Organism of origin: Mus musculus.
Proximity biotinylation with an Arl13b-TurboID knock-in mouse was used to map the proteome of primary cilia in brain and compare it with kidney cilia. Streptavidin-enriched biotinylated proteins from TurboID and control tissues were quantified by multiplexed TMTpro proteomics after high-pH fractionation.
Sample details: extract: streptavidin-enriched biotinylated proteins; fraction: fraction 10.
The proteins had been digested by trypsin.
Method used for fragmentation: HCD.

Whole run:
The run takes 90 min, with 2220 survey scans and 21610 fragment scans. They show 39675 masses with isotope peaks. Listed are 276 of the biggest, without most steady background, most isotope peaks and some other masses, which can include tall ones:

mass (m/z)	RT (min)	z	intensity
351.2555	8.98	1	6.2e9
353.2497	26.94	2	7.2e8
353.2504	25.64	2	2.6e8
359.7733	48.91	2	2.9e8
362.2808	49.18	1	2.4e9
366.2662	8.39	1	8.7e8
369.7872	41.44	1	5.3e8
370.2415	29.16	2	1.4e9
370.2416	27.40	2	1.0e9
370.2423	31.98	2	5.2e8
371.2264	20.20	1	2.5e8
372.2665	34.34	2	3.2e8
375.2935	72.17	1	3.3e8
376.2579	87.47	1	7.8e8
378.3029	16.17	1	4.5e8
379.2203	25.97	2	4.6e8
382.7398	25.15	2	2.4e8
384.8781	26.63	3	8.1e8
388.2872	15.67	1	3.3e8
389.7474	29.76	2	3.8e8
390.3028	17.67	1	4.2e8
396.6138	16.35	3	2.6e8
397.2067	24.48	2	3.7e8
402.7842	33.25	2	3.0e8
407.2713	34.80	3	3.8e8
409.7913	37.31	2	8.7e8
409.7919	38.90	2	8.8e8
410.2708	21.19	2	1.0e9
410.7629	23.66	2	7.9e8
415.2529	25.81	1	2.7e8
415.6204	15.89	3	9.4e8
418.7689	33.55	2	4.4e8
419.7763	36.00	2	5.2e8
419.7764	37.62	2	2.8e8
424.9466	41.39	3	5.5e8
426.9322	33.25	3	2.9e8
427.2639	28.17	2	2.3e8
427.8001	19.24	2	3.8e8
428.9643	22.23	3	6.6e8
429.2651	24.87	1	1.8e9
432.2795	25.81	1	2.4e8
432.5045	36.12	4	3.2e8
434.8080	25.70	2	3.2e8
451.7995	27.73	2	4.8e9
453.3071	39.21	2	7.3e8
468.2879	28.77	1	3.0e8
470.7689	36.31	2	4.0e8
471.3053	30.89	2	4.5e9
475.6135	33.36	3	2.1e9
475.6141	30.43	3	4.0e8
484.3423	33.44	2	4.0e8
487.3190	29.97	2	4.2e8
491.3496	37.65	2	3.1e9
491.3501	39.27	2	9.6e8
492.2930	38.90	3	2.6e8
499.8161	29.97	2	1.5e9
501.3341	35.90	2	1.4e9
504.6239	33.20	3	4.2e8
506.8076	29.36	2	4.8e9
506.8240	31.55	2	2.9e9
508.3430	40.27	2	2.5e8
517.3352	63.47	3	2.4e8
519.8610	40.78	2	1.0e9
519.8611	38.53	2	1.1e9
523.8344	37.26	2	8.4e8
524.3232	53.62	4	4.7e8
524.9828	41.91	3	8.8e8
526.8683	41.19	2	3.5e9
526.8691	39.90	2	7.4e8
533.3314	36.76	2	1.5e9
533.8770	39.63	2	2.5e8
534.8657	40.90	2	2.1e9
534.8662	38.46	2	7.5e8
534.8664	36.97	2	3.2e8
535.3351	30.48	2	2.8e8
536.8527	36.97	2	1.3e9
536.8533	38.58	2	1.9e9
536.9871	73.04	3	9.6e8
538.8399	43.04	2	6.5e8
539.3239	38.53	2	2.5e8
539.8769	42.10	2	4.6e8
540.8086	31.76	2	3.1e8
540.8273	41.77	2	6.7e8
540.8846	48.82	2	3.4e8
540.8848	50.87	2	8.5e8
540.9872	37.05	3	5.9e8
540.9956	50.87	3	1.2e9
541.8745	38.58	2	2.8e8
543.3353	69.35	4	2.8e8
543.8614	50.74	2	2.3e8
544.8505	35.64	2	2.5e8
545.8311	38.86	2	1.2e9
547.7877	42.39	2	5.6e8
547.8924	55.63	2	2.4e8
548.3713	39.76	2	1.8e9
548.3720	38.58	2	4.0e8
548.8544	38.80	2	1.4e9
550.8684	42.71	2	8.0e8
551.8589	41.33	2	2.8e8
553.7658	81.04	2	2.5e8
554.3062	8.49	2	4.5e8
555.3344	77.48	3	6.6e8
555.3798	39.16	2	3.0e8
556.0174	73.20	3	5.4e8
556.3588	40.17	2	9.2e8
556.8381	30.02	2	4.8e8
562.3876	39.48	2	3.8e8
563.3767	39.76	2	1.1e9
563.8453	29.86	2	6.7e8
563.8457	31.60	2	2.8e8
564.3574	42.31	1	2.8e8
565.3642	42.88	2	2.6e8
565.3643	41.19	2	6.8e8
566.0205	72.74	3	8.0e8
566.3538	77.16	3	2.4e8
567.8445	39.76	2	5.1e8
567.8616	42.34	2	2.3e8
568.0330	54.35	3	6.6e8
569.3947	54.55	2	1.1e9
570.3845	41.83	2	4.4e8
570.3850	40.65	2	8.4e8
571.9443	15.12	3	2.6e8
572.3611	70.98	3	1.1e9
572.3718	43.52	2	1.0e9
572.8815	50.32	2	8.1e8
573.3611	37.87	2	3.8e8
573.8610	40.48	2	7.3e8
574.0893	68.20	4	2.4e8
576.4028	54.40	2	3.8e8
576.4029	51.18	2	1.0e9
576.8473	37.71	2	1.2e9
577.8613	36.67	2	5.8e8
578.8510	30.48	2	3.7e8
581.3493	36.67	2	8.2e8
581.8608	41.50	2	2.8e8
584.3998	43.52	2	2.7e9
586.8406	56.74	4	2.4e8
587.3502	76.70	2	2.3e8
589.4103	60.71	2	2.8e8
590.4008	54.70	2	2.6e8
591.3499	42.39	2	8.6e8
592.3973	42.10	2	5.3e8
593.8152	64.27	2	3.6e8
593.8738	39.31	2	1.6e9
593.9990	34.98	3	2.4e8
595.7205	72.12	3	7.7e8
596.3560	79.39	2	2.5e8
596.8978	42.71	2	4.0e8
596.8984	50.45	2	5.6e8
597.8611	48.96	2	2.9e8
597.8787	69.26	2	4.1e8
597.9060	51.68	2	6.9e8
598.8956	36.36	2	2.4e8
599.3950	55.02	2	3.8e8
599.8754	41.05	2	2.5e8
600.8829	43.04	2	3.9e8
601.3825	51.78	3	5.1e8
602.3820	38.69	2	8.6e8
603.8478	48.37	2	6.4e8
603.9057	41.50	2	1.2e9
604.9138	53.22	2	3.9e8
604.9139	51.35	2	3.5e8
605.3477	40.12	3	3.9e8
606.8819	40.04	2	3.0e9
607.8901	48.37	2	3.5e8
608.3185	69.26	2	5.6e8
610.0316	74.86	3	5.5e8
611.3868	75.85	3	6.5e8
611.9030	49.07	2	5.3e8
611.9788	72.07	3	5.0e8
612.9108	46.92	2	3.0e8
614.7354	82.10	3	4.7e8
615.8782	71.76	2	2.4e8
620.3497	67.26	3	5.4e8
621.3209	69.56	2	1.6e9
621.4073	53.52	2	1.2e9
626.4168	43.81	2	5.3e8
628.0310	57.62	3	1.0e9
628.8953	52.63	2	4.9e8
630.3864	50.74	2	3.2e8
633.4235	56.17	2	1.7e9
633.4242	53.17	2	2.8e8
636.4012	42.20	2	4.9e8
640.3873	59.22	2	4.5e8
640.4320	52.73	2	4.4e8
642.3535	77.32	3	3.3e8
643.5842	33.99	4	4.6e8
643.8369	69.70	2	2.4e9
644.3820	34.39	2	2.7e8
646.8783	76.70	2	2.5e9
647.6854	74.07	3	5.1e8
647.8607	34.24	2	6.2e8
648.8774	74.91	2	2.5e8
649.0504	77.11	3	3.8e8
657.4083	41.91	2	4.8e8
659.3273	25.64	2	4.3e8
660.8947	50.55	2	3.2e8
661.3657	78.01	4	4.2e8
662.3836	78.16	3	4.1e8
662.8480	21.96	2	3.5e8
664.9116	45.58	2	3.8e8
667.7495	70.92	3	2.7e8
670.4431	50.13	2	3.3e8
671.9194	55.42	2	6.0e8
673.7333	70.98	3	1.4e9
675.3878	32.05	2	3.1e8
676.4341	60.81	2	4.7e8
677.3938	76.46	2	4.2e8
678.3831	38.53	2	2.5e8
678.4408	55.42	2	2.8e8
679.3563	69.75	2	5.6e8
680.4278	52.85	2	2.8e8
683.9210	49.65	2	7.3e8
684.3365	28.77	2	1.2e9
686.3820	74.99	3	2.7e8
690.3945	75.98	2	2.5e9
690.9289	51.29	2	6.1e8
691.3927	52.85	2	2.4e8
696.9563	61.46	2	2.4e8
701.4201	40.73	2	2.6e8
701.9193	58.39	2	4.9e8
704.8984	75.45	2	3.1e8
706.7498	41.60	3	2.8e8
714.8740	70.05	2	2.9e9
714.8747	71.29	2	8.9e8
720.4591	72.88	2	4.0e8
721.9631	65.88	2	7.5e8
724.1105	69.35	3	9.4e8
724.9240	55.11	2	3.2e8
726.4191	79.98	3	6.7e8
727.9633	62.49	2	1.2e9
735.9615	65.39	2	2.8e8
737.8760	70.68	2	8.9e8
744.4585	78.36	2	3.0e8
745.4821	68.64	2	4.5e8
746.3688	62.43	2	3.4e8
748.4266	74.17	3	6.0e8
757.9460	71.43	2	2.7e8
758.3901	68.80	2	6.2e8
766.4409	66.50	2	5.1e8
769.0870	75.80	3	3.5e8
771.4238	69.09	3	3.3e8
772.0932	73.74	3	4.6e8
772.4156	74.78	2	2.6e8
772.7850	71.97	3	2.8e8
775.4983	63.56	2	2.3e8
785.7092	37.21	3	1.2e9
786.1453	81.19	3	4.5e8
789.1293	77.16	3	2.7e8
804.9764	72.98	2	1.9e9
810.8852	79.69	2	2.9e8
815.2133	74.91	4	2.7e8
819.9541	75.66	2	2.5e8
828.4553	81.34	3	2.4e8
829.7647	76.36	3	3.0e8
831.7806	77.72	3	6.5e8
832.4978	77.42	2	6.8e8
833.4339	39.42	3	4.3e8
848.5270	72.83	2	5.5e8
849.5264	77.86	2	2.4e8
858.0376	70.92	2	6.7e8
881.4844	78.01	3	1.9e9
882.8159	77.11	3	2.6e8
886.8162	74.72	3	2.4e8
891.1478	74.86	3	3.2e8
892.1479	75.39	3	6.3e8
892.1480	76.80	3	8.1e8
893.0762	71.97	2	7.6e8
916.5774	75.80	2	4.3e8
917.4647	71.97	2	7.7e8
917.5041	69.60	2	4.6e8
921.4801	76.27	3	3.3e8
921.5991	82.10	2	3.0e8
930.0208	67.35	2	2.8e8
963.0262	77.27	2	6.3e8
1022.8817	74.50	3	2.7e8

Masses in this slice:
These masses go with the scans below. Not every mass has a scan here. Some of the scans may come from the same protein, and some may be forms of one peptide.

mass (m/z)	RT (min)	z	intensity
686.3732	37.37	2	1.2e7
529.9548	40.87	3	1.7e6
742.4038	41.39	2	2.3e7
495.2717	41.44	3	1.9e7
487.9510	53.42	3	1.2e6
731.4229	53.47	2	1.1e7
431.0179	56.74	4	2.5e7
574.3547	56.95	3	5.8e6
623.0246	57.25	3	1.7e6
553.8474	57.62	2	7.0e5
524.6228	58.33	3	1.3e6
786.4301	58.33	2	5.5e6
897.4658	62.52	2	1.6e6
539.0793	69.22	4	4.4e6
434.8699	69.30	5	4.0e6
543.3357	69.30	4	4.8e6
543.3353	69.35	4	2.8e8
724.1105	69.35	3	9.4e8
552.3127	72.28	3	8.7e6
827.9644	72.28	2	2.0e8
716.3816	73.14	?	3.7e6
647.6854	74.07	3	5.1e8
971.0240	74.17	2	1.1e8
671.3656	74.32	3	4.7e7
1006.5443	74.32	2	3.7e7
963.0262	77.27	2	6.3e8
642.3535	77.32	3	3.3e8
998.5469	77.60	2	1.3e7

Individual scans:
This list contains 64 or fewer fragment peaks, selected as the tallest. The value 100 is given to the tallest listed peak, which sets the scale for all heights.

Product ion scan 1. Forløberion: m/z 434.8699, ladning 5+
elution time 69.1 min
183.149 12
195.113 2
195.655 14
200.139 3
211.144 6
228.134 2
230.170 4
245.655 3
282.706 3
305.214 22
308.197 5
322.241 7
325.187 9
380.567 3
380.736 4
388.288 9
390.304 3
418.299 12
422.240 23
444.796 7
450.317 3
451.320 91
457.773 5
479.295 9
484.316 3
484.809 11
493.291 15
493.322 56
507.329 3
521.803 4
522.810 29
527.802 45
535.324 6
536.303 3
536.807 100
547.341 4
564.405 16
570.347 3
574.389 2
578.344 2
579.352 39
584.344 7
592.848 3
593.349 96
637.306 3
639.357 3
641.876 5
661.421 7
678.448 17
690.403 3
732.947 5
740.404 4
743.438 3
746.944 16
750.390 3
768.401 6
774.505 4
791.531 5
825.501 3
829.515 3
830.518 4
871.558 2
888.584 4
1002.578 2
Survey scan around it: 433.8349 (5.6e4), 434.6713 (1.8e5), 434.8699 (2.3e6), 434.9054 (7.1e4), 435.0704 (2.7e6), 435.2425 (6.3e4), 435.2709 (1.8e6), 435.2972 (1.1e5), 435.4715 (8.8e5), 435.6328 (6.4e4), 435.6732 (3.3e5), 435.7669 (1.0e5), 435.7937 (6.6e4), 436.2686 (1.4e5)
Ranked matches:
* (tmtpro)-IEGRPGASLPPLNLK(tmtpro) - confident
Peak identities:
* 183.149 = int LP-CO
* 195.113 = int PP
* 200.139 = int LN-CO
* 211.144 = int LP
* 228.134 = int LN
* 282.706 = y2++
* 305.214 = intact tag
* 308.197 = int LPP
* 325.187 = int PLN
* 380.736 = b4++
* 390.304 = a1
* 418.299 = b1
* 422.240 = int PPLN
* 444.796 = y5++
* 451.320 = y1
* 457.773 = b6++
* 484.809 = y6-NH3++
* 493.291 = b7++
* 493.322 = y6++
* 527.802 = b8-H2O++
* 535.324 = int PPLNL
* 536.807 = b8++
* 547.341 = b2
* 564.405 = y2
* 584.344 = b9-H2O++
* 593.349 = b9++
* 641.876 = b10++
* 661.421 = y3-NH3
* 678.448 = y3
* 690.403 = b11++
* 743.438 = b4-NH3
* 746.944 = b12++
* 774.505 = y4-NH3
* 791.531 = y4
* 871.558 = y5-NH3
* 888.584 = y5

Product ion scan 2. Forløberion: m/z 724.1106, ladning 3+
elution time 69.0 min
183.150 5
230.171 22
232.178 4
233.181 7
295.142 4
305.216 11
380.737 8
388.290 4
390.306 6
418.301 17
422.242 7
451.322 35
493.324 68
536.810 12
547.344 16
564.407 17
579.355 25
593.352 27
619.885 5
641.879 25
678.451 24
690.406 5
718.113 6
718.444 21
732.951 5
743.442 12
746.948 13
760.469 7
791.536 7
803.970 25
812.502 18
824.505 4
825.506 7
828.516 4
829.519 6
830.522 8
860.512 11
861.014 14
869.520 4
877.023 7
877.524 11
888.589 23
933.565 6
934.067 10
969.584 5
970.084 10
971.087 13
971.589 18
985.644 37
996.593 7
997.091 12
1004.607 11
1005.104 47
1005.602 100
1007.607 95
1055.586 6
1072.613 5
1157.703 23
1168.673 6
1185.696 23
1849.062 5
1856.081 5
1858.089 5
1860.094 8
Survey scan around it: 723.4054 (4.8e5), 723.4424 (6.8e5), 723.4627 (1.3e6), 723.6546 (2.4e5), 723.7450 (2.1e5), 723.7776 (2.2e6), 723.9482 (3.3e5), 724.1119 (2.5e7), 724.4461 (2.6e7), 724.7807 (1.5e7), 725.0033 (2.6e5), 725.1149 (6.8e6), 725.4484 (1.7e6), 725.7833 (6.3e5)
The same neutral mass as scan 1, at another charge and at about the same time. The peaks in common include scan 1's b11++, b12++, y1, y2, y3, y4, y5 and y6++.
Ranked matches:
* (tmtpro)-IEGRPGASLPPLNLK(tmtpro) - confident
Peak identities:
* 305.216 = intact tag
* 380.737 = b4++
* 390.306 = a1
* 418.301 = b1
* 422.242 = int PPLN
* 451.322 = y1
* 493.324 = y6++
* 536.810 = b8++
* 547.344 = b2
* 564.407 = y2
* 593.352 = b9++
* 641.879 = b10++
* 678.451 = y3
* 690.406 = b11++
* 718.113 = p-H2O+++
* 718.444 = p-NH3+++
* 743.442 = b4-NH3
* 746.948 = b12++
* 760.469 = b4
* 791.536 = y4
* 803.970 = b13++
* 812.502 = y13++
* 860.512 = b14++
* 861.014 = b14++ 13C
* 877.023 = y14++
* 877.524 = y14++ 13C
* 888.589 = y5
* 985.644 = y6
* 1055.586 = b8-NH3
* 1072.613 = b8
* 1157.703 = a9
* 1168.673 = b9-NH3
* 1185.696 = b9

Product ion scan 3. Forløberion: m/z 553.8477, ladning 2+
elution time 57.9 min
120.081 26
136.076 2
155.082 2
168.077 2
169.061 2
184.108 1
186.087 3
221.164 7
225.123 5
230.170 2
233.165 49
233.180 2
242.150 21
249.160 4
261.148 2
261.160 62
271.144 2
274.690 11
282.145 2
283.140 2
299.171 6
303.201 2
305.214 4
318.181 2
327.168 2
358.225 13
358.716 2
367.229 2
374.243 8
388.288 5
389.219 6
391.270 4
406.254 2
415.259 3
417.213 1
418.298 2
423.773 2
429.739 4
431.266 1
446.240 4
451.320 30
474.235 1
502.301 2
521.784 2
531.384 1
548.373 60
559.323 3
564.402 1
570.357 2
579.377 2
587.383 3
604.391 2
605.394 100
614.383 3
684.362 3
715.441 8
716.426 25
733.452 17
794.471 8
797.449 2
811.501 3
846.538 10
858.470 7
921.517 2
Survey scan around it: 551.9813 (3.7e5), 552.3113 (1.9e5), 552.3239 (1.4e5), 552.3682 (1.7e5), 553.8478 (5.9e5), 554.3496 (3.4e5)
Ranked matches:
* LFLQGPK(tmtpro) - confident
Peak identities:
* 120.081 = F immonium
* 155.082 = int GP
* 186.087 = int QG
* 233.165 = a2
* 242.150 = int LQ
* 261.160 = b2
* 283.140 = int QGP
* 299.171 = int LQG
* 305.214 = intact tag
* 358.716 = y4-NH3++
* 367.229 = y4++
* 374.243 = b3
* 389.219 = int FLQ
* 415.259 = y5-NH3++
* 423.773 = y5++
* 446.240 = int FLQG
* 451.320 = y1
* 502.301 = b4
* 548.373 = y2
* 559.323 = b5
* 587.383 = y3-H2O
* 605.394 = y3
* 715.441 = y4-H2O
* 716.426 = y4-NH3
* 733.452 = y4
* 846.538 = y5

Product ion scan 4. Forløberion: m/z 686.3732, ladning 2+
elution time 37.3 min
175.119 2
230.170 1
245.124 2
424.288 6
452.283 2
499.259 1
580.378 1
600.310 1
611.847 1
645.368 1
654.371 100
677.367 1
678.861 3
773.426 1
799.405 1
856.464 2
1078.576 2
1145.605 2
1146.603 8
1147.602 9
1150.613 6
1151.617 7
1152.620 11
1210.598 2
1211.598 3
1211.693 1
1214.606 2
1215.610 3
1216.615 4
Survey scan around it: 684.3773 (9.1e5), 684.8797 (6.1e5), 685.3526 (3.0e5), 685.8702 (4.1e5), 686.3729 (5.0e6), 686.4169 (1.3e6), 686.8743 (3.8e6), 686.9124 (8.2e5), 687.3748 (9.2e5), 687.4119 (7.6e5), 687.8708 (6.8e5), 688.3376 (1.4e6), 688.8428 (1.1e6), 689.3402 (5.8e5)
Ranked matches:
* (tmtpro)-FM(ox)VQNGLSR - likely
Peak identities:
* 175.119 = y1
* 245.124 = y2-NH3
* 424.288 = a1
* 452.283 = b1
* 654.371 = p-CH4SO++
* 677.367 = p-H2O++
* 773.426 = y7
* 856.464 = y8-CH4SO

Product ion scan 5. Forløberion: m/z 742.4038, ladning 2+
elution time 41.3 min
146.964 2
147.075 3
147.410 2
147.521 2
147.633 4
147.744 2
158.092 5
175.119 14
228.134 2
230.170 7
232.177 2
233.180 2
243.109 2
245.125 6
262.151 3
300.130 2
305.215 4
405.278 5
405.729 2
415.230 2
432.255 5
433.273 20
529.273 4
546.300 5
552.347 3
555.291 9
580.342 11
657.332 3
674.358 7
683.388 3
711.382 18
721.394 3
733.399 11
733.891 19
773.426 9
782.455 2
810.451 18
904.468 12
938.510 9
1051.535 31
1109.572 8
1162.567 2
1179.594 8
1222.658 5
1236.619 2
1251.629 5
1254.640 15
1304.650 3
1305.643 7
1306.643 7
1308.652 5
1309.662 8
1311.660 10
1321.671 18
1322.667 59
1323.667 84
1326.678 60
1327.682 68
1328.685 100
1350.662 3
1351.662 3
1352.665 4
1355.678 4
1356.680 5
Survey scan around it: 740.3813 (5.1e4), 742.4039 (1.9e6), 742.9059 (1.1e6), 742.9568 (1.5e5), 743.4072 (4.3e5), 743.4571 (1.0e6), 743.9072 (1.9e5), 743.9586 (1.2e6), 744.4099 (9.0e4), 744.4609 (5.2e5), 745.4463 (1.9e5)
Ranked matches:
* (tmtpro)-QFMVQNGLSR - confident
Peak identities:
* 158.092 = y1-NH3
* 175.119 = y1
* 245.125 = y2-NH3
* 262.151 = y2
* 300.130 = int QNG
* 305.215 = intact tag
* 405.278 = a1
* 415.230 = y4-NH3
* 432.255 = y4
* 433.273 = b1
* 529.273 = y5-NH3
* 546.300 = y5
* 552.347 = a2
* 580.342 = b2
* 657.332 = y6-NH3
* 674.358 = y6
* 683.388 = a3
* 711.382 = b3
* 733.399 = p-H2O++
* 733.891 = p-NH3++
* 773.426 = y7
* 782.455 = a4
* 810.451 = b4
* 904.468 = y8
* 938.510 = b5
* 1051.535 = y9
* 1109.572 = b7
* 1222.658 = b8

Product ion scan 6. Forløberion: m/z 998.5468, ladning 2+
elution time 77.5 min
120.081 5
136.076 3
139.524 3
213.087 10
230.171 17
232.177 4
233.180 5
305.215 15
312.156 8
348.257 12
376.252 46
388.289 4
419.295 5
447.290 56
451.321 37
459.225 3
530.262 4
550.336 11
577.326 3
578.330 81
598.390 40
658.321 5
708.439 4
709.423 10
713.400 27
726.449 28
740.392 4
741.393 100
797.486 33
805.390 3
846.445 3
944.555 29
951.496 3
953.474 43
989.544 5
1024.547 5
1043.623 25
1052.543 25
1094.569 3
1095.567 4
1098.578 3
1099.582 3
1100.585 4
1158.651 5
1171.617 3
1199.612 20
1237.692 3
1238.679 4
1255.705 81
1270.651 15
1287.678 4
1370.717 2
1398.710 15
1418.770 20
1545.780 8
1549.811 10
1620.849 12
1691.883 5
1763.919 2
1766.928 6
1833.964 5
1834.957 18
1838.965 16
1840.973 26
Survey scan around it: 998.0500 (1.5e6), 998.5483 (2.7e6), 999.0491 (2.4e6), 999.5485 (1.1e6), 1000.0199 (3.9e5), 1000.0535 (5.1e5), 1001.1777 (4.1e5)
Ranked matches:
* (tmtpro)-AAMYPDVFAQFK(tmtpro) - confident
Peak identities:
* 120.081 = F immonium
* 136.076 = Y immonium
* 213.087 = int PD
* 305.215 = intact tag
* 312.156 = int PDV
* 348.257 = a1
* 376.252 = b1
* 419.295 = a2
* 447.290 = b2
* 451.321 = y1
* 459.225 = int PDVF
* 530.262 = int PDVFA
* 550.336 = a3
* 578.330 = b3
* 598.390 = y2
* 658.321 = int PDVFAQ
* 708.439 = y3-H2O
* 709.423 = y3-NH3
* 713.400 = a4
* 726.449 = y3
* 741.393 = b4
* 797.486 = y4
* 944.555 = y5
* 953.474 = b6
* 989.544 = p-H2O++
* 1024.547 = a7
* 1043.623 = y6
* 1052.543 = b7
* 1158.651 = y7
* 1171.617 = a8
* 1199.612 = b8
* 1237.692 = y8-H2O
* 1238.679 = y8-NH3
* 1255.705 = y8
* 1270.651 = b9
* 1370.717 = a10
* 1398.710 = b10
* 1418.770 = y9
* 1545.780 = b11
* 1549.811 = y10
* 1620.849 = y11

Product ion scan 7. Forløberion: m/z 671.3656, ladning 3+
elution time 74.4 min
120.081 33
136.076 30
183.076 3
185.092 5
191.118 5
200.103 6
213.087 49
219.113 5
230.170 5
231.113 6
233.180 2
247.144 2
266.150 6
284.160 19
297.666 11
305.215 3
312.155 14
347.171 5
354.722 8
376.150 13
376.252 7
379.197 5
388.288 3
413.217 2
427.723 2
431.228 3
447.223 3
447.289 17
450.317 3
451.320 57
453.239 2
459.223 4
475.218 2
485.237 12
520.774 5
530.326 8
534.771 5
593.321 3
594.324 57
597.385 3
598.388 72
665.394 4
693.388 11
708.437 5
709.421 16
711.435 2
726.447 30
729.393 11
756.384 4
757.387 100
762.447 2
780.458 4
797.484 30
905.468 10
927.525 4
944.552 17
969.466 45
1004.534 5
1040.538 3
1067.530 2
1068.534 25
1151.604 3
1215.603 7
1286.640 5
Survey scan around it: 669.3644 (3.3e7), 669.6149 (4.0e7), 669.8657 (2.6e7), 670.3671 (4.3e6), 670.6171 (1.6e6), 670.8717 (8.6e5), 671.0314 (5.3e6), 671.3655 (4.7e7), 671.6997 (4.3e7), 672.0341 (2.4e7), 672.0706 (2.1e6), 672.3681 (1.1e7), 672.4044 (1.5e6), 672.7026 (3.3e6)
Relative to scan 6, this peptide measures about 16.00 Da heavier. Shared peaks include that scan's b1, b2, y1, y2, y3, y4 and y5. Shifted by that mass: scan 6's b3 to 594.324, b4 to 757.387, b6 to 969.466, b7 to 1068.534, b8 to 1215.603.
Ranked matches:
* (tmtpro)-AAM(ox)YPDVFAQFK(tmtpro) - confident
Peak identities:
* 120.081 = F immonium
* 136.076 = Y immonium
* 185.092 = int PD-CO
* 191.118 = int FA-CO
* 200.103 = int AQ
* 213.087 = int PD
* 219.113 = int FA
* 247.144 = int VF
* 305.215 = intact tag
* 312.155 = int PDV
* 347.171 = int FAQ
* 376.150 = int YPD
* 376.252 = b1
* 447.289 = b2
* 451.320 = y1
* 459.223 = int PDVF
* 475.218 = int YPDV
* 530.326 = b3-CH4SO
* 594.324 = b3
* 598.388 = y2
* 693.388 = b4-CH4SO
* 708.437 = y3-H2O
* 709.421 = y3-NH3
* 726.447 = y3
* 729.393 = a4
* 757.387 = b4
* 780.458 = y4-NH3
* 797.484 = y4
* 905.468 = b6-CH4SO
* 927.525 = y5-NH3
* 944.552 = y5
* 969.466 = b6
* 1004.534 = b7-CH4SO
* 1040.538 = a7
* 1068.534 = b7
* 1151.604 = b8-CH4SO
* 1215.603 = b8
* 1286.640 = b9

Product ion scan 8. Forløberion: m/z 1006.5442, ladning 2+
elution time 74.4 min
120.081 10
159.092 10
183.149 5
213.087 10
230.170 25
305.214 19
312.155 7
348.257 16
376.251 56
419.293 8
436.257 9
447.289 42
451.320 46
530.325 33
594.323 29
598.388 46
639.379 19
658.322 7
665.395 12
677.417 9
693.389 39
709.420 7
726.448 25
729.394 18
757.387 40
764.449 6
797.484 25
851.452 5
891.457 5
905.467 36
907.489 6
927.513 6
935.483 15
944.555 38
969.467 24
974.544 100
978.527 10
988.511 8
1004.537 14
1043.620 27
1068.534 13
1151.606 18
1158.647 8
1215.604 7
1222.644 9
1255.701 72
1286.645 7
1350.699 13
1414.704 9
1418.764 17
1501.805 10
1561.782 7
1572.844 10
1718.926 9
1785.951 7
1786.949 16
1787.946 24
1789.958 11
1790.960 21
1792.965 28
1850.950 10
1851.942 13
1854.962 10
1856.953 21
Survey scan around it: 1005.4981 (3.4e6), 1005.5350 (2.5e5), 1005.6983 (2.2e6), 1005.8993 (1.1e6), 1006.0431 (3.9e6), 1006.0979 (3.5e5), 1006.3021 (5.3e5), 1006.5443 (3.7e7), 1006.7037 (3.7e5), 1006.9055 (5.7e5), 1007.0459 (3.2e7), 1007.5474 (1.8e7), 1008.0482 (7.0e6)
Same neutral mass as scan 7, at another charge and at about the same time. Shared peaks include that scan's b7, b8, b9, y1, y2, y3, y4 and y5.
Ranked matches:
* (tmtpro)-AAM(ox)YPDVFAQFK(tmtpro) - confident
Peak identities:
* 120.081 = F immonium
* 213.087 = int PD
* 305.214 = intact tag
* 312.155 = int PDV
* 348.257 = a1
* 376.251 = b1
* 419.293 = a2
* 447.289 = b2
* 451.320 = y1
* 530.325 = b3-CH4SO
* 594.323 = b3
* 598.388 = y2
* 658.322 = int PDVFAQ
* 693.389 = b4-CH4SO
* 709.420 = y3-NH3
* 726.448 = y3
* 729.394 = a4
* 757.387 = b4
* 797.484 = y4
* 905.467 = b6-CH4SO
* 944.555 = y5
* 969.467 = b6
* 974.544 = p-CH4SO++
* 1004.537 = b7-CH4SO
* 1043.620 = y6
* 1068.534 = b7
* 1151.606 = b8-CH4SO
* 1158.647 = y7
* 1215.604 = b8
* 1222.644 = b9-CH4SO
* 1255.701 = y8
* 1286.645 = b9
* 1350.699 = b10-CH4SO
* 1414.704 = b10
* 1418.764 = y9
* 1501.805 = y10-CH4SO
* 1572.844 = y11-CH4SO

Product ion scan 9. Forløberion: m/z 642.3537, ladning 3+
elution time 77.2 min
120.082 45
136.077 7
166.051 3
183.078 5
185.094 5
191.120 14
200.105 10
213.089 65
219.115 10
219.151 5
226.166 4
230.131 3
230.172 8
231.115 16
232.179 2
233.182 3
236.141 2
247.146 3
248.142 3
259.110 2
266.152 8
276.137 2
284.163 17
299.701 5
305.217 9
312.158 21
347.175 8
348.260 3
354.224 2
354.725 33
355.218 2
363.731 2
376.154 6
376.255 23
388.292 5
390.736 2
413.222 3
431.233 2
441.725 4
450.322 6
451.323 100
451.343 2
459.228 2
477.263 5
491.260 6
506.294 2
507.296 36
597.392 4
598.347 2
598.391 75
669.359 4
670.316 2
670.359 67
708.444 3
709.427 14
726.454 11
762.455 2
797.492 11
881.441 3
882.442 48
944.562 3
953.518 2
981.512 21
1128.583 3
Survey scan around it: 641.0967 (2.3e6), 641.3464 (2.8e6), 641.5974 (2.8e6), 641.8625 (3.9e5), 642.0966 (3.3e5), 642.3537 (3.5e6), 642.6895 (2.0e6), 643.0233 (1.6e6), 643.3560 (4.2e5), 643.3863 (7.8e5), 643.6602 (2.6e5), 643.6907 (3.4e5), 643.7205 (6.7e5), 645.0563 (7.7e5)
Relative to scan 6, the neutral mass is about 71.04 Da lighter. The peaks in common include that scan's b1, y1, y2, y3, y4 and y5. Moved by the same mass: scan 6's b3 to 507.296 (b2 here), b4 to 670.359 (b3 here), b6 to 882.442 (b5 here), b7 to 981.512 (b6 here), b8 to 1128.583 (b7 here).
Ranked matches:
* (tmtpro)-AMYPDVFAQFK(tmtpro) - confident
Peak identities:
* 120.082 = F immonium
* 136.077 = Y immonium
* 185.094 = int PD-CO
* 191.120 = int FA-CO
* 200.105 = int AQ
* 213.089 = int PD
* 219.115 = int FA
* 219.151 = int VF-CO
* 226.166 = y1++
* 247.146 = int VF
* 248.142 = int QF-CO
* 276.137 = int QF
* 299.701 = y2++
* 305.217 = intact tag
* 312.158 = int PDV
* 347.175 = int FAQ
* 348.260 = a1
* 355.218 = y3-NH3++
* 363.731 = y3++
* 376.154 = int YPD
* 376.255 = b1
* 390.736 = y4-NH3++
* 451.323 = y1
* 459.228 = int PDVF
* 507.296 = b2
* 598.391 = y2
* 670.359 = b3
* 708.444 = y3-H2O
* 709.427 = y3-NH3
* 726.454 = y3
* 797.492 = y4
* 882.442 = b5
* 944.562 = y5
* 953.518 = a6
* 981.512 = b6
* 1128.583 = b7

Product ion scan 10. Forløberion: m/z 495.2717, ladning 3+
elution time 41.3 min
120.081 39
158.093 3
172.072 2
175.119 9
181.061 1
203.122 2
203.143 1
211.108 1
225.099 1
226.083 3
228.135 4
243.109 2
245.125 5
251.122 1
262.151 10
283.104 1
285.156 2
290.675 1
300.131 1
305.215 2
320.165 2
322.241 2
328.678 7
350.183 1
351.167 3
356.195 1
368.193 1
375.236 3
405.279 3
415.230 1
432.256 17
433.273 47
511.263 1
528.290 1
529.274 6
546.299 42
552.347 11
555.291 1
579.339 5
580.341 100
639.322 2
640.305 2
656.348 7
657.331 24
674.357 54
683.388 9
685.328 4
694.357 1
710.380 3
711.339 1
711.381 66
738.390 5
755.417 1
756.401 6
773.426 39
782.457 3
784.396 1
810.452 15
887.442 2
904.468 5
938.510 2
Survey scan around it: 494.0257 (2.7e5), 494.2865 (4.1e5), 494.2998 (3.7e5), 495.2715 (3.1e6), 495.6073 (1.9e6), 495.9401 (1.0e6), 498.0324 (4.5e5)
Same neutral mass as scan 5, in a different charge state and at about the same time. Recurring here: that scan's b5, y1, y2, y4, y5, y6, y7 and y8.
Ranked matches:
* (tmtpro)-QFMVQNGLSR - confident
Peak identities:
* 120.081 = F immonium
* 158.093 = y1-NH3
* 172.072 = int NG
* 175.119 = y1
* 228.135 = int VQ
* 243.109 = int QN
* 245.125 = y2-NH3
* 262.151 = y2
* 285.156 = int NGL
* 300.131 = int QNG
* 305.215 = intact tag
* 328.678 = y6-H2O++
* 375.236 = y3
* 405.279 = a1
* 415.230 = y4-NH3
* 432.256 = y4
* 433.273 = b1
* 528.290 = y5-H2O
* 529.274 = y5-NH3
* 546.299 = y5
* 552.347 = a2
* 580.341 = b2
* 656.348 = y6-H2O
* 657.331 = y6-NH3
* 674.357 = y6
* 683.388 = a3
* 694.357 = b3-NH3
* 711.381 = b3
* 755.417 = y7-H2O
* 756.401 = y7-NH3
* 773.426 = y7
* 782.457 = a4
* 810.452 = b4
* 887.442 = y8-NH3
* 904.468 = y8
* 938.510 = b5

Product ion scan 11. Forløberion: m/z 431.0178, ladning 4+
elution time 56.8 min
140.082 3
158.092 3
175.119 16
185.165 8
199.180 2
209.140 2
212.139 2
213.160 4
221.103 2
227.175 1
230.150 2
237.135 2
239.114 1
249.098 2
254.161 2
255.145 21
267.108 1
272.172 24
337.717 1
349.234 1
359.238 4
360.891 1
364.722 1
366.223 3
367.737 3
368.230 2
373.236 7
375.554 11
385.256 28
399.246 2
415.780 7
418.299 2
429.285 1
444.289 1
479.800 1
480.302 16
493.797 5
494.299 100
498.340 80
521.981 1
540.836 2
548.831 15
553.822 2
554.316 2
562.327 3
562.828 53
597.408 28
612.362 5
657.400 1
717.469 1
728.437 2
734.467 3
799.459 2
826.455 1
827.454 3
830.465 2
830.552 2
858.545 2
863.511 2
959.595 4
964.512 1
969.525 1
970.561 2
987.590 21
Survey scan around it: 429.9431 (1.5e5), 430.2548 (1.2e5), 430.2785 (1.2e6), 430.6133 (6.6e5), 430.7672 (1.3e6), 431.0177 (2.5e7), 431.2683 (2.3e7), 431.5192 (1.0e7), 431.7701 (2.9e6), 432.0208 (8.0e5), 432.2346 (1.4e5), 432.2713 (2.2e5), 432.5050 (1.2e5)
Ranked matches:
* (tmtpro)-RVNAIEHVIIPR - confident
Peak identities:
* 158.092 = y1-NH3
* 175.119 = y1
* 185.165 = int VI-CO
* 199.180 = int II-CO
* 209.140 = int HV-CO
* 213.160 = int VI
* 227.175 = int II
* 237.135 = int HV
* 239.114 = int EH-CO
* 249.098 = int EH-H2O
* 254.161 = y2-H2O
* 255.145 = y2-NH3
* 267.108 = int EH
* 272.172 = y2
* 337.717 = b3++
* 364.722 = b4-NH3++
* 367.737 = y6++
* 368.230 = y3-NH3
* 373.236 = b4++
* 375.554 = b7+++
* 385.256 = y3
* 494.299 = b6++
* 498.340 = y4
* 553.822 = b7-H2O++
* 554.316 = b7-NH3++
* 562.828 = b7++
* 597.408 = y5
* 612.362 = b8++
* 657.400 = b3-NH3
* 728.437 = b4-NH3
* 734.467 = y6
* 830.552 = a5
* 858.545 = b5
* 863.511 = y7
* 959.595 = a6
* 970.561 = b6-NH3
* 987.590 = b6

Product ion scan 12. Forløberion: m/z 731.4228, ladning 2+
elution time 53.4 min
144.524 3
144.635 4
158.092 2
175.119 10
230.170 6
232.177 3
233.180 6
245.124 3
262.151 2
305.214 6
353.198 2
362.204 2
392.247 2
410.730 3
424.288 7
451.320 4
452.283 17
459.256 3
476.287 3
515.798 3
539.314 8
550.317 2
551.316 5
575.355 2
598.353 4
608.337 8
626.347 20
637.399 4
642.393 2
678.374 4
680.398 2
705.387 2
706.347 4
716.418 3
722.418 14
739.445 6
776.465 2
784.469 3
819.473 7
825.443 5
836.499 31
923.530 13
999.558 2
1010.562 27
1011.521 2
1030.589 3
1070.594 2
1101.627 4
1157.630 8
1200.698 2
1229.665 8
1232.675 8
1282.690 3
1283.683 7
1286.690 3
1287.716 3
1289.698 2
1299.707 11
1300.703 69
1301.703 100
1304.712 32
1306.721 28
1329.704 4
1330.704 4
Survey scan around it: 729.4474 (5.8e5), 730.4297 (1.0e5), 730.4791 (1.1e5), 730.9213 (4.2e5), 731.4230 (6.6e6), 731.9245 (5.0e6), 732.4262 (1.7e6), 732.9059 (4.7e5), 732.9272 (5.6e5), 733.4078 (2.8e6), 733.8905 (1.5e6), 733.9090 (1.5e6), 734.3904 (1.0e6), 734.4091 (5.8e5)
Ranked matches:
* (tmtpro)-FSSPPPLAVSR - confident
Peak identities:
* 158.092 = y1-NH3
* 175.119 = y1
* 245.124 = y2-NH3
* 262.151 = y2
* 305.214 = intact tag
* 424.288 = a1
* 452.283 = b1
* 476.287 = int PPPLA
* 539.314 = b2
* 575.355 = int PPPLAV
* 598.353 = a3
* 608.337 = b3-H2O
* 626.347 = b3
* 642.393 = y6
* 705.387 = b4-H2O
* 722.418 = p-H2O++
* 739.445 = y7
* 819.473 = y8-NH3
* 836.499 = y8
* 923.530 = y9
* 1010.562 = y10
* 1030.589 = b7
* 1101.627 = b8
* 1200.698 = b9
* 1287.716 = b10

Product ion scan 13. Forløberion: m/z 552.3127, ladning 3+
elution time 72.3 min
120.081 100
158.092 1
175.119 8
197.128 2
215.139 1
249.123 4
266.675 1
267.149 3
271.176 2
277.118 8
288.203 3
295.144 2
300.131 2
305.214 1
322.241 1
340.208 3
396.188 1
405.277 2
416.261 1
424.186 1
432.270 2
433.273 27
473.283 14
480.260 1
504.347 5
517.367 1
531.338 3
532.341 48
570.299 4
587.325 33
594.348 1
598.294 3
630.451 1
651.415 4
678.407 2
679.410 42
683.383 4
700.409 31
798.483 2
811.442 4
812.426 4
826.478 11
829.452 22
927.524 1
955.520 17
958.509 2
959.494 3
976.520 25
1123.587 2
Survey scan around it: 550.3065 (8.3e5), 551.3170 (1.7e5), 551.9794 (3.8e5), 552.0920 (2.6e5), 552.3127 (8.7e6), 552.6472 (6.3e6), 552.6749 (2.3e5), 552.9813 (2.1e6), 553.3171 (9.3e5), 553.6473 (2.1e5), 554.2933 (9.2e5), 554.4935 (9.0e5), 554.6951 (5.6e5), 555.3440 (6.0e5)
Ranked matches:
* (tmtpro)-QVFFELNGQLR - confident
Peak identities:
* 120.081 = F immonium
* 158.092 = y1-NH3
* 175.119 = y1
* 249.123 = int FE-CO
* 267.149 = int FF-CO
* 271.176 = y2-NH3
* 277.118 = int FE
* 288.203 = y2
* 295.144 = int FF
* 300.131 = int NGQ
* 305.214 = intact tag
* 405.277 = a1
* 416.261 = y3
* 424.186 = int FFE
* 433.273 = b1
* 473.283 = y4
* 504.347 = a2
* 532.341 = b2
* 570.299 = y5-NH3
* 587.325 = y5
* 651.415 = a3
* 679.410 = b3
* 683.383 = y6-NH3
* 700.409 = y6
* 798.483 = a4
* 811.442 = y7-H2O
* 812.426 = y7-NH3
* 826.478 = b4
* 829.452 = y7
* 927.524 = a5
* 955.520 = b5
* 958.509 = y8-H2O
* 959.494 = y8-NH3
* 976.520 = y8
* 1123.587 = y9

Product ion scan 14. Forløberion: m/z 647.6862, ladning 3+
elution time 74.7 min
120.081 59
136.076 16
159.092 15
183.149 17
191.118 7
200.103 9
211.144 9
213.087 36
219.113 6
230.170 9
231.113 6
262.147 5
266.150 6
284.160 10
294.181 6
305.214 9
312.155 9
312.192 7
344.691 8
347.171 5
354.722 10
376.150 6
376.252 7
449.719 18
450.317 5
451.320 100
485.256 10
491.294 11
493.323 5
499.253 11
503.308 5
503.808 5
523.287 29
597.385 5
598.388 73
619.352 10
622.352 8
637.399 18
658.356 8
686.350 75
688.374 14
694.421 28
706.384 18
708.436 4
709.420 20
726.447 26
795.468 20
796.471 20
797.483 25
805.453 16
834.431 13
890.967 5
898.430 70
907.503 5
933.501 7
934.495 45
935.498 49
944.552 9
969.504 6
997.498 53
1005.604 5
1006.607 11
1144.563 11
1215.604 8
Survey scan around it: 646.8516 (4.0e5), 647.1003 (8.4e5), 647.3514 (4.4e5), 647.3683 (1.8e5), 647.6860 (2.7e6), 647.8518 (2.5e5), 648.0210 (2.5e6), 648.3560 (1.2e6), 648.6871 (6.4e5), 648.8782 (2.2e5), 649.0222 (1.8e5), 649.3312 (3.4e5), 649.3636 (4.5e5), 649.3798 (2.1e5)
Against scan 9, the neutral mass is about 16.00 Da heavier. The peaks in common include scan 9's b1, y1, y2, y3, y4 and y5. Moved by the same mass: that scan's b2 to 523.287, b3 to 686.350, b5 to 898.430, b6 to 997.498, b7 to 1144.563.
Ranked matches:
* (tmtpro)-AM(ox)YPDVFAQFK(tmtpro) - confident
Peak identities:
* 120.081 = F immonium
* 136.076 = Y immonium
* 191.118 = int FA-CO
* 200.103 = int AQ
* 213.087 = int PD
* 219.113 = int FA
* 305.214 = intact tag
* 312.155 = int PDV
* 347.171 = int FAQ
* 376.150 = int YPD
* 376.252 = b1
* 451.320 = y1
* 523.287 = b2
* 598.388 = y2
* 619.352 = y8-H2O++
* 622.352 = b3-CH4SO
* 658.356 = a3
* 686.350 = b3
* 708.436 = y3-H2O
* 709.420 = y3-NH3
* 726.447 = y3
* 797.483 = y4
* 834.431 = b5-CH4SO
* 898.430 = b5
* 933.501 = b6-CH4SO
* 944.552 = y5
* 969.504 = a6
* 997.498 = b6
* 1144.563 = b7
* 1215.604 = b8

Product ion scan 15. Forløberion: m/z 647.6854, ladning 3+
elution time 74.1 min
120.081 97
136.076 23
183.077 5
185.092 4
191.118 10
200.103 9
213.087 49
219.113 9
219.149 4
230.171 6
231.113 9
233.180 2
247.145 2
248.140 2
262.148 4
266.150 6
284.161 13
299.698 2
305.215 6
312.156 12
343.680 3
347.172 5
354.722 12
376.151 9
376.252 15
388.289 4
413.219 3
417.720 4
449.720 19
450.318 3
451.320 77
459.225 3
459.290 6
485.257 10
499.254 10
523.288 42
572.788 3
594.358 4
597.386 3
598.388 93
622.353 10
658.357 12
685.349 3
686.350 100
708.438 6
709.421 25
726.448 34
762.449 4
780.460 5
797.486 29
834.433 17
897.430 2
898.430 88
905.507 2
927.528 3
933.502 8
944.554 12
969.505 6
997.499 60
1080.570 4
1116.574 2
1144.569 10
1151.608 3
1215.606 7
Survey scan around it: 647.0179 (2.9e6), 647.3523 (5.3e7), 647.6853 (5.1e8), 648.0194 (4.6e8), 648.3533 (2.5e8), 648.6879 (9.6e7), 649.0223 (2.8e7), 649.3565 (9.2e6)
The same precursor as scan 14. The peaks in common include that scan's b6, b7, b8, y1, y2, y3, y4 and y5.
Ranked matches:
* (tmtpro)-AM(ox)YPDVFAQFK(tmtpro) - confident
Peak identities:
* 120.081 = F immonium
* 136.076 = Y immonium
* 185.092 = int PD-CO
* 191.118 = int FA-CO
* 200.103 = int AQ
* 213.087 = int PD
* 219.113 = int FA
* 219.149 = int VF-CO
* 247.145 = int VF
* 299.698 = y2++
* 305.215 = intact tag
* 312.156 = int PDV
* 347.172 = int FAQ
* 376.151 = int YPD
* 376.252 = b1
* 451.320 = y1
* 459.225 = int PDVF
* 459.290 = b2-CH4SO
* 523.288 = b2
* 598.388 = y2
* 622.353 = b3-CH4SO
* 658.357 = a3
* 686.350 = b3
* 708.438 = y3-H2O
* 709.421 = y3-NH3
* 726.448 = y3
* 780.460 = y4-NH3
* 797.486 = y4
* 834.433 = b5-CH4SO
* 898.430 = b5
* 927.528 = y5-NH3
* 933.502 = b6-CH4SO
* 944.554 = y5
* 969.505 = a6
* 997.499 = b6
* 1080.570 = b7-CH4SO
* 1116.574 = a7
* 1144.569 = b7
* 1151.608 = b8-CH4SO
* 1215.606 = b8

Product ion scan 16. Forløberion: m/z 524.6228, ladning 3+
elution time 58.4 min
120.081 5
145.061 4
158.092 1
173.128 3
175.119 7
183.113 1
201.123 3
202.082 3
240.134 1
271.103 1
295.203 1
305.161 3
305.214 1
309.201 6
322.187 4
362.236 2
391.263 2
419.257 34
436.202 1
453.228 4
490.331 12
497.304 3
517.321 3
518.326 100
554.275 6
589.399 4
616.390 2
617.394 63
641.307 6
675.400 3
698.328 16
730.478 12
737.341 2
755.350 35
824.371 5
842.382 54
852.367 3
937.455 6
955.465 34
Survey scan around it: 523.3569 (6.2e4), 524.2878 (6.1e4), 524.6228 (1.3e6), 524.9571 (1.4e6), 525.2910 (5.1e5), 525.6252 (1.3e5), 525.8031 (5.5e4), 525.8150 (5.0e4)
Ranked matches:
* (tmtpro)-NVVLSGGSTMFR - confident
Peak identities:
* 120.081 = F immonium
* 145.061 = int SG
* 158.092 = y1-NH3
* 173.128 = int LS-CO
* 175.119 = y1
* 183.113 = int LS-H2O
* 201.123 = int LS
* 202.082 = int SGG
* 305.161 = y2-NH3
* 305.214 = intact tag
* 322.187 = y2
* 391.263 = a1
* 419.257 = b1
* 436.202 = y3-NH3
* 453.228 = y3
* 490.331 = a2
* 518.326 = b2
* 554.275 = y4
* 589.399 = a3
* 617.394 = b3
* 641.307 = y5
* 698.328 = y6
* 730.478 = b4
* 737.341 = y7-H2O
* 755.350 = y7
* 824.371 = y8-H2O
* 842.382 = y8
* 937.455 = y9-H2O
* 955.465 = y9

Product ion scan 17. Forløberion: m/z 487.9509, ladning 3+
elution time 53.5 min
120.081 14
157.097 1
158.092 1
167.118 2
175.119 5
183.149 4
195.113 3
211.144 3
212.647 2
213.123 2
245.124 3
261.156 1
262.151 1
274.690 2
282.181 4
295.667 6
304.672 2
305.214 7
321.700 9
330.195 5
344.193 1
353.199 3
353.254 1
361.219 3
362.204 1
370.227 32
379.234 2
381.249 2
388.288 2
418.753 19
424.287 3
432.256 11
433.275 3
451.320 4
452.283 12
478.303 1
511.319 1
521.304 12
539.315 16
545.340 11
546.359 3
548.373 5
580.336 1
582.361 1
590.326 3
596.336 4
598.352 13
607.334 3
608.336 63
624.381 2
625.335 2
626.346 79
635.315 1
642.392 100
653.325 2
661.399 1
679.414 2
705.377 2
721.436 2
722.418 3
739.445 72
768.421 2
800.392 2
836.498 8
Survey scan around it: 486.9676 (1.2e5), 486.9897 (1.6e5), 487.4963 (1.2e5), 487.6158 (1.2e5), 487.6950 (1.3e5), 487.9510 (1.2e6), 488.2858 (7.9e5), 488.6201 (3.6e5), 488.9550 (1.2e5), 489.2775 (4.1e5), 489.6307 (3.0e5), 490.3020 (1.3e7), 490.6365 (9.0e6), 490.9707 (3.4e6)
The same neutral mass as scan 12, in a different charge state and at about the same time. Recurring here: scan 12's b1, b2, b3, y1, y2, y6, y7 and y8.
Ranked matches:
* (tmtpro)-FSSPPPLAVSR - confident
Peak identities:
* 120.081 = F immonium
* 158.092 = y1-NH3
* 167.118 = int PP-CO
* 175.119 = y1
* 183.149 = int PL-CO
* 195.113 = int PP
* 211.144 = int PL
* 245.124 = y2-NH3
* 262.151 = y2
* 282.181 = int PLA
* 305.214 = intact tag
* 321.700 = y6++
* 344.193 = y3-NH3
* 361.219 = y3
* 370.227 = y7++
* 379.234 = int PPLA
* 381.249 = int PLAV
* 418.753 = y8++
* 424.287 = a1
* 432.256 = y4
* 452.283 = b1
* 478.303 = int PPLAV
* 511.319 = a2
* 521.304 = b2-H2O
* 539.315 = b2
* 545.340 = y5
* 598.352 = a3
* 608.336 = b3-H2O
* 624.381 = y6-H2O
* 626.346 = b3
* 642.392 = y6
* 721.436 = y7-H2O
* 722.418 = y7-NH3
* 739.445 = y7
* 836.498 = y8

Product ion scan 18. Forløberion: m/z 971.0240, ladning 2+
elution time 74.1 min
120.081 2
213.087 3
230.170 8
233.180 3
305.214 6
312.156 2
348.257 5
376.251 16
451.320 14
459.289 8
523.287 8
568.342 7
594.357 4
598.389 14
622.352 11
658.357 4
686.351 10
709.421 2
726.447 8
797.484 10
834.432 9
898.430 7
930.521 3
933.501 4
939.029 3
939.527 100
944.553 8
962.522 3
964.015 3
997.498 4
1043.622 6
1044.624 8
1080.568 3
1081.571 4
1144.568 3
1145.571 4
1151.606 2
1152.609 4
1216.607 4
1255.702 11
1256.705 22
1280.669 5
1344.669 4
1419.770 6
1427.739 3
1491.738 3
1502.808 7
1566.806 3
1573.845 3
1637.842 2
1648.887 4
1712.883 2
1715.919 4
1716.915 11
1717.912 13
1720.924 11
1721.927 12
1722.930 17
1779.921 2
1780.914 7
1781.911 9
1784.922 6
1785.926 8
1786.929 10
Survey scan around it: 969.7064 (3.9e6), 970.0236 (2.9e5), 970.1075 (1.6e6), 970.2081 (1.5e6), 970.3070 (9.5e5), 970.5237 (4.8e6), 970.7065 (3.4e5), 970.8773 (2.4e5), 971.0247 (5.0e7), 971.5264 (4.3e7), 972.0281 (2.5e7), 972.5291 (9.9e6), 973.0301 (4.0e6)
The same neutral mass as scan 15, at another charge and at about the same time. Recurring here: scan 15's b5, b6, b7, y1, y2, y3, y4 and y5.
Ranked matches:
* (tmtpro)-AM(ox)YPDVFAQFK(tmtpro) - confident
Peak identities:
* 120.081 = F immonium
* 305.214 = intact tag
* 312.156 = int PDV
* 348.257 = a1
* 376.251 = b1
* 451.320 = y1
* 459.289 = b2-CH4SO
* 523.287 = b2
* 598.389 = y2
* 622.352 = b3-CH4SO
* 658.357 = a3
* 686.351 = b3
* 709.421 = y3-NH3
* 726.447 = y3
* 797.484 = y4
* 834.432 = b5-CH4SO
* 898.430 = b5
* 933.501 = b6-CH4SO
* 939.029 = p-CH4SO++
* 944.553 = y5
* 997.498 = b6
* 1043.622 = y6
* 1044.624 = y6 13C
* 1080.568 = b7-CH4SO
* 1081.571 = b7-CH4SO 13C
* 1144.568 = b7
* 1151.606 = b8-CH4SO
* 1255.702 = y8

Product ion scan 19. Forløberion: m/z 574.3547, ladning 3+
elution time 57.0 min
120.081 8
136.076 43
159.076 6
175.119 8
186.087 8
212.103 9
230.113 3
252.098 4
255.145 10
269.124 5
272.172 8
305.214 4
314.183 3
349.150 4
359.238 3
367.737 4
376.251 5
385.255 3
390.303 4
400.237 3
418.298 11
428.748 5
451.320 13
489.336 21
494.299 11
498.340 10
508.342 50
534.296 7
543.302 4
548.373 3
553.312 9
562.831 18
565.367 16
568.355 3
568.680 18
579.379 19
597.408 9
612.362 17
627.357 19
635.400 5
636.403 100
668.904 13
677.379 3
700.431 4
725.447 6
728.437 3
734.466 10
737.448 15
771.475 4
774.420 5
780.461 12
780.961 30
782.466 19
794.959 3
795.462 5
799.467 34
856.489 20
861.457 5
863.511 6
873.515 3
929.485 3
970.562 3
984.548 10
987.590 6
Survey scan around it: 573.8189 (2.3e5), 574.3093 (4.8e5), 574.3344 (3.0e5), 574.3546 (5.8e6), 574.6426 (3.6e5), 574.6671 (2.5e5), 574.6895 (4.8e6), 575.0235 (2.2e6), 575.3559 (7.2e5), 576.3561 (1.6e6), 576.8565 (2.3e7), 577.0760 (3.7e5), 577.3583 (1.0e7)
The same neutral mass as scan 11, at another charge and at about the same time. Recurring here: scan 11's y1, y2, y3, y4, y5, y6, y6++ and y7.
Ranked matches:
* (tmtpro)-RVNAIEHVIIPR - confident
Peak identities:
* 175.119 = y1
* 255.145 = y2-NH3
* 272.172 = y2
* 305.214 = intact tag
* 367.737 = y6++
* 385.255 = y3
* 494.299 = b6++
* 498.340 = y4
* 562.831 = b7++
* 568.355 = p-H2O+++
* 568.680 = p-NH3+++
* 597.408 = y5
* 612.362 = b8++
* 668.904 = b9++
* 725.447 = b10++
* 728.437 = b4-NH3
* 734.466 = y6
* 863.511 = y7
* 970.562 = b6-NH3
* 987.590 = b6

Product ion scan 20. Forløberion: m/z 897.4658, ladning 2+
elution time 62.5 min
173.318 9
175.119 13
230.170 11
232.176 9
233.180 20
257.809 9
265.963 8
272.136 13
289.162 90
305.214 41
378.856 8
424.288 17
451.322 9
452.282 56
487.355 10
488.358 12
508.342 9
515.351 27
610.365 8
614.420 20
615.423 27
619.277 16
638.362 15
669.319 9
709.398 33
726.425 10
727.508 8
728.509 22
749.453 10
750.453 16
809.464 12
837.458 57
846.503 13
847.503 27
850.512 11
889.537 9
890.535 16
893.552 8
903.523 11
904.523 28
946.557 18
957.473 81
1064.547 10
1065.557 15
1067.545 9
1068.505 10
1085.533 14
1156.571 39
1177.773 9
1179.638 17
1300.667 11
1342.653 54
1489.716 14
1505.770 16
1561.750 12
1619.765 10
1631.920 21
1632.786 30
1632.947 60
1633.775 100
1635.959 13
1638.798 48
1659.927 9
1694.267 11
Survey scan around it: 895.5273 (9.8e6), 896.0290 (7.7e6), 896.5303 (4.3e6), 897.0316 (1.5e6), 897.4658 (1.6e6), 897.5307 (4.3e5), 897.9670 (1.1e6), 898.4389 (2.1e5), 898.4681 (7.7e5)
Ranked matches:
* (tmtpro)-FWAQPLQNTDNR - confident
Peak identities:
* 175.119 = y1
* 272.136 = y2-NH3
* 289.162 = y2
* 305.214 = intact tag
* 424.288 = a1
* 452.282 = b1
* 610.365 = a2
* 619.277 = y5
* 638.362 = b2
* 669.319 = int PLQNTD
* 709.398 = b3
* 809.464 = a4
* 837.458 = b4
* 957.473 = y8
* 1068.505 = y9-NH3
* 1085.533 = y9
* 1156.571 = y10
* 1342.653 = y11
* 1505.770 = b10

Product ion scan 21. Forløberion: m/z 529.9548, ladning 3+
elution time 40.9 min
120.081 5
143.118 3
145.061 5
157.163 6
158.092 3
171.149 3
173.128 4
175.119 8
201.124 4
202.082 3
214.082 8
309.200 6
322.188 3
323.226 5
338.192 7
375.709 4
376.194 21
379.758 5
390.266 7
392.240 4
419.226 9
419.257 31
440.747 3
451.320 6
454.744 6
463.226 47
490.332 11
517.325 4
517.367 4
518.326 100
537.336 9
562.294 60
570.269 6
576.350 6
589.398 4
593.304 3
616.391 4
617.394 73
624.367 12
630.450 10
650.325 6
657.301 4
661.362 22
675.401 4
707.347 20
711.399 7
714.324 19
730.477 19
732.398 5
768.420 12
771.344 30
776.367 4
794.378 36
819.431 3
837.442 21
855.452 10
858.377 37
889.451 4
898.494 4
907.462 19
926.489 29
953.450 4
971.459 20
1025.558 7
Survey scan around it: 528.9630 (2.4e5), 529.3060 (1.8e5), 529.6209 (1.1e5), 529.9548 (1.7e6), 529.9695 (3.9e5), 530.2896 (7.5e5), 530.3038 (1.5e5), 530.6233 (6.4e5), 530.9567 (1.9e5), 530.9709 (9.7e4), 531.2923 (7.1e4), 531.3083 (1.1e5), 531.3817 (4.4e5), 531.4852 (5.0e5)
Compared with scan 16, this peptide measures about 16.00 Da heavier. Recurring here: that scan's b1, b2, b3, b4, y1 and y2. Shifted by that mass: scan 16's y4 to 570.269, y5 to 657.301, y6 to 714.324, y7 to 771.344, y8 to 858.377.
Ranked matches:
* (tmtpro)-NVVLSGGSTM(ox)FR - confident
Peak identities:
* 120.081 = F immonium
* 145.061 = int SG
* 158.092 = y1-NH3
* 173.128 = int LS-CO
* 175.119 = y1
* 201.124 = int LS
* 202.082 = int SGG
* 322.188 = y2
* 419.257 = b1
* 490.332 = a2
* 518.326 = b2
* 570.269 = y4
* 589.398 = a3
* 593.304 = y5-CH4SO
* 617.394 = b3
* 650.325 = y6-CH4SO
* 657.301 = y5
* 707.347 = y7-CH4SO
* 714.324 = y6
* 730.477 = b4
* 771.344 = y7
* 794.378 = y8-CH4SO
* 858.377 = y8
* 907.462 = y9-CH4SO
* 953.450 = y9-H2O
* 971.459 = y9

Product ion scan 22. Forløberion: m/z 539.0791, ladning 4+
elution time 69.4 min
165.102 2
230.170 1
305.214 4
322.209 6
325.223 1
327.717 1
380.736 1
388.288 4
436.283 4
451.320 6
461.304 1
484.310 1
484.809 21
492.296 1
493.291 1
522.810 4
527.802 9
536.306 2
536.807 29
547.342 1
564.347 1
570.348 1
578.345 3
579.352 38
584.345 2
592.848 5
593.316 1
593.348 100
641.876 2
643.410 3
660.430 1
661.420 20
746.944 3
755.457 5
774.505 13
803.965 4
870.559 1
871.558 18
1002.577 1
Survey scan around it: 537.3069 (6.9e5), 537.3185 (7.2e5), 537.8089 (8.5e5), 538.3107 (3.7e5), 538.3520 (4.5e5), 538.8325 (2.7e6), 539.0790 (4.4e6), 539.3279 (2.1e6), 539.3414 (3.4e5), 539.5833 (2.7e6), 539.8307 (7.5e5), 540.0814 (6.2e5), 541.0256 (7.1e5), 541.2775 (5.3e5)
Relative to scan 2, the neutral mass is about 17.02 Da lighter. The peaks in common include scan 2's b2, b4++, b8++, b9++, b10++, b12++ and y1. Shifted by that mass, divided by the ion's charge: scan 2's y3 to 661.420, y4 to 774.505, y5 to 871.558, y6++ to 484.809.
Ranked matches:
* (tmtpro)-IEGRPGASLPPLN(-nh3)LK(tmtpro) - likely
Peak identities:
* 305.214 = intact tag
* 380.736 = b4++
* 436.283 = y5++
* 451.320 = y1
* 484.809 = y6++
* 493.291 = b7++
* 527.802 = b8-H2O++
* 536.807 = b8++
* 547.342 = b2
* 584.345 = b9-H2O++
* 593.348 = b9++
* 641.876 = b10++
* 643.410 = y3-H2O
* 661.420 = y3
* 746.944 = b12++
* 774.505 = y4
* 871.558 = y5

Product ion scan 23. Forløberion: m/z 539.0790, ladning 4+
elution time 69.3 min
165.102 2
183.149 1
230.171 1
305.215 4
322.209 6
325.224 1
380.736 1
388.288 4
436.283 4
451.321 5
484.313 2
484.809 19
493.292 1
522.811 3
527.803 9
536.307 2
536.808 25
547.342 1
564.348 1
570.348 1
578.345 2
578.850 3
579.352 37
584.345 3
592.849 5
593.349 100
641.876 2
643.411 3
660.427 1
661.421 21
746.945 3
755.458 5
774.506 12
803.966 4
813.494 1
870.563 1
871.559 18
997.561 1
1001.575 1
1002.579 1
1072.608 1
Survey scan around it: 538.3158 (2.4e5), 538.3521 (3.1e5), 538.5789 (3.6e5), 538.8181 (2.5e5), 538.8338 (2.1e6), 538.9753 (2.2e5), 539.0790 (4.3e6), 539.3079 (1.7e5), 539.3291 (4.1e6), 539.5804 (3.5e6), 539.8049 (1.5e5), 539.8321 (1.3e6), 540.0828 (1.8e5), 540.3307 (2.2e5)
Relative to scan 2, this peptide measures about 17.02 Da lighter. Recurring here: scan 2's b2, b4++, b8, b8++, b9++, b10++, b12++ and y1. Shifted by that mass, divided by the ion's charge: scan 2's y3 to 661.421, y4 to 774.506, y5 to 871.559, y6++ to 484.809.
Ranked matches:
* (tmtpro)-IEGRPGASLPPLN(-nh3)LK(tmtpro) - likely
Peak identities:
* 305.215 = intact tag
* 380.736 = b4++
* 436.283 = y5++
* 451.321 = y1
* 484.809 = y6++
* 493.292 = b7++
* 527.803 = b8-H2O++
* 536.808 = b8++
* 547.342 = b2
* 584.345 = b9-H2O++
* 593.349 = b9++
* 641.876 = b10++
* 643.411 = y3-H2O
* 661.421 = y3
* 746.945 = b12++
* 774.506 = y4
* 871.559 = y5
* 1072.608 = b8

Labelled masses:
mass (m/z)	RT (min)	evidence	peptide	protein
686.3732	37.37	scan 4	(tmtpro)-FM(ox)VQNGLSR (uncertain)	Pc, if the peptide is right
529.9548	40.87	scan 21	(tmtpro)-NVVLSGGSTM(ox)FR	Actr3b
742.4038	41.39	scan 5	(tmtpro)-QFMVQNGLSR	Pc
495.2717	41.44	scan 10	(tmtpro)-QFMVQNGLSR	Pc
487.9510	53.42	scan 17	(tmtpro)-FSSPPPLAVSR	Rasgrf2
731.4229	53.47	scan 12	(tmtpro)-FSSPPPLAVSR	Rasgrf2
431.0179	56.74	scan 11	(tmtpro)-RVNAIEHVIIPR	Atp6v1d
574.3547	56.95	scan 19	(tmtpro)-RVNAIEHVIIPR	Atp6v1d
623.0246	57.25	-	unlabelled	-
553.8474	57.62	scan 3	LFLQGPK(tmtpro)	Pc
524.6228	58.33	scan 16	(tmtpro)-NVVLSGGSTMFR	Actr3b
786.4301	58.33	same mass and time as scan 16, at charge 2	(tmtpro)-NVVLSGGSTMFR	Actr3b
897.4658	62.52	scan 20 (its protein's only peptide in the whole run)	(tmtpro)-FWAQPLQNTDNR	Ehd4 (rests on one peptide)
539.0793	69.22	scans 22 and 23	(tmtpro)-IEGRPGASLPPLN(-nh3)LK(tmtpro) (uncertain)	Pc, if the peptide is right
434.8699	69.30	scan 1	(tmtpro)-IEGRPGASLPPLNLK(tmtpro)	Pc
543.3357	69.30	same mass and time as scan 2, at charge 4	(tmtpro)-IEGRPGASLPPLNLK(tmtpro)	Pc
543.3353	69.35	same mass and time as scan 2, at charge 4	(tmtpro)-IEGRPGASLPPLNLK(tmtpro)	Pc
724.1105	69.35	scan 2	(tmtpro)-IEGRPGASLPPLNLK(tmtpro)	Pc
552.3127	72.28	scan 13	(tmtpro)-QVFFELNGQLR	Pc
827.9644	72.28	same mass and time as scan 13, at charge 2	(tmtpro)-QVFFELNGQLR	Pc
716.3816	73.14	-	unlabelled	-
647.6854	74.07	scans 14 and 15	(tmtpro)-AM(ox)YPDVFAQFK(tmtpro)	Pc
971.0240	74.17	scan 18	(tmtpro)-AM(ox)YPDVFAQFK(tmtpro)	Pc
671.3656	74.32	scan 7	(tmtpro)-AAM(ox)YPDVFAQFK(tmtpro)	Pc
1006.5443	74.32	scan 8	(tmtpro)-AAM(ox)YPDVFAQFK(tmtpro)	Pc
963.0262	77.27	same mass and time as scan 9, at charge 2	(tmtpro)-AMYPDVFAQFK(tmtpro)	Pc
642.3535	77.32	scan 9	(tmtpro)-AMYPDVFAQFK(tmtpro)	Pc
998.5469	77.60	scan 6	(tmtpro)-AAMYPDVFAQFK(tmtpro)	Pc

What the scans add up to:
- Scans 1, 2, 3, 5, 6, 7, 8, 9, 10, 13, 14, 15 and 18: 6 peptides of Pyruvate carboxylase, mitochondrial (Pc, Q05920). These scans cover residues 919-928, 974-988, 1010-1021, 1037-1043 and 1075-1085 of its 1178 residues. Scans 4, 22 and 23 may belong here too.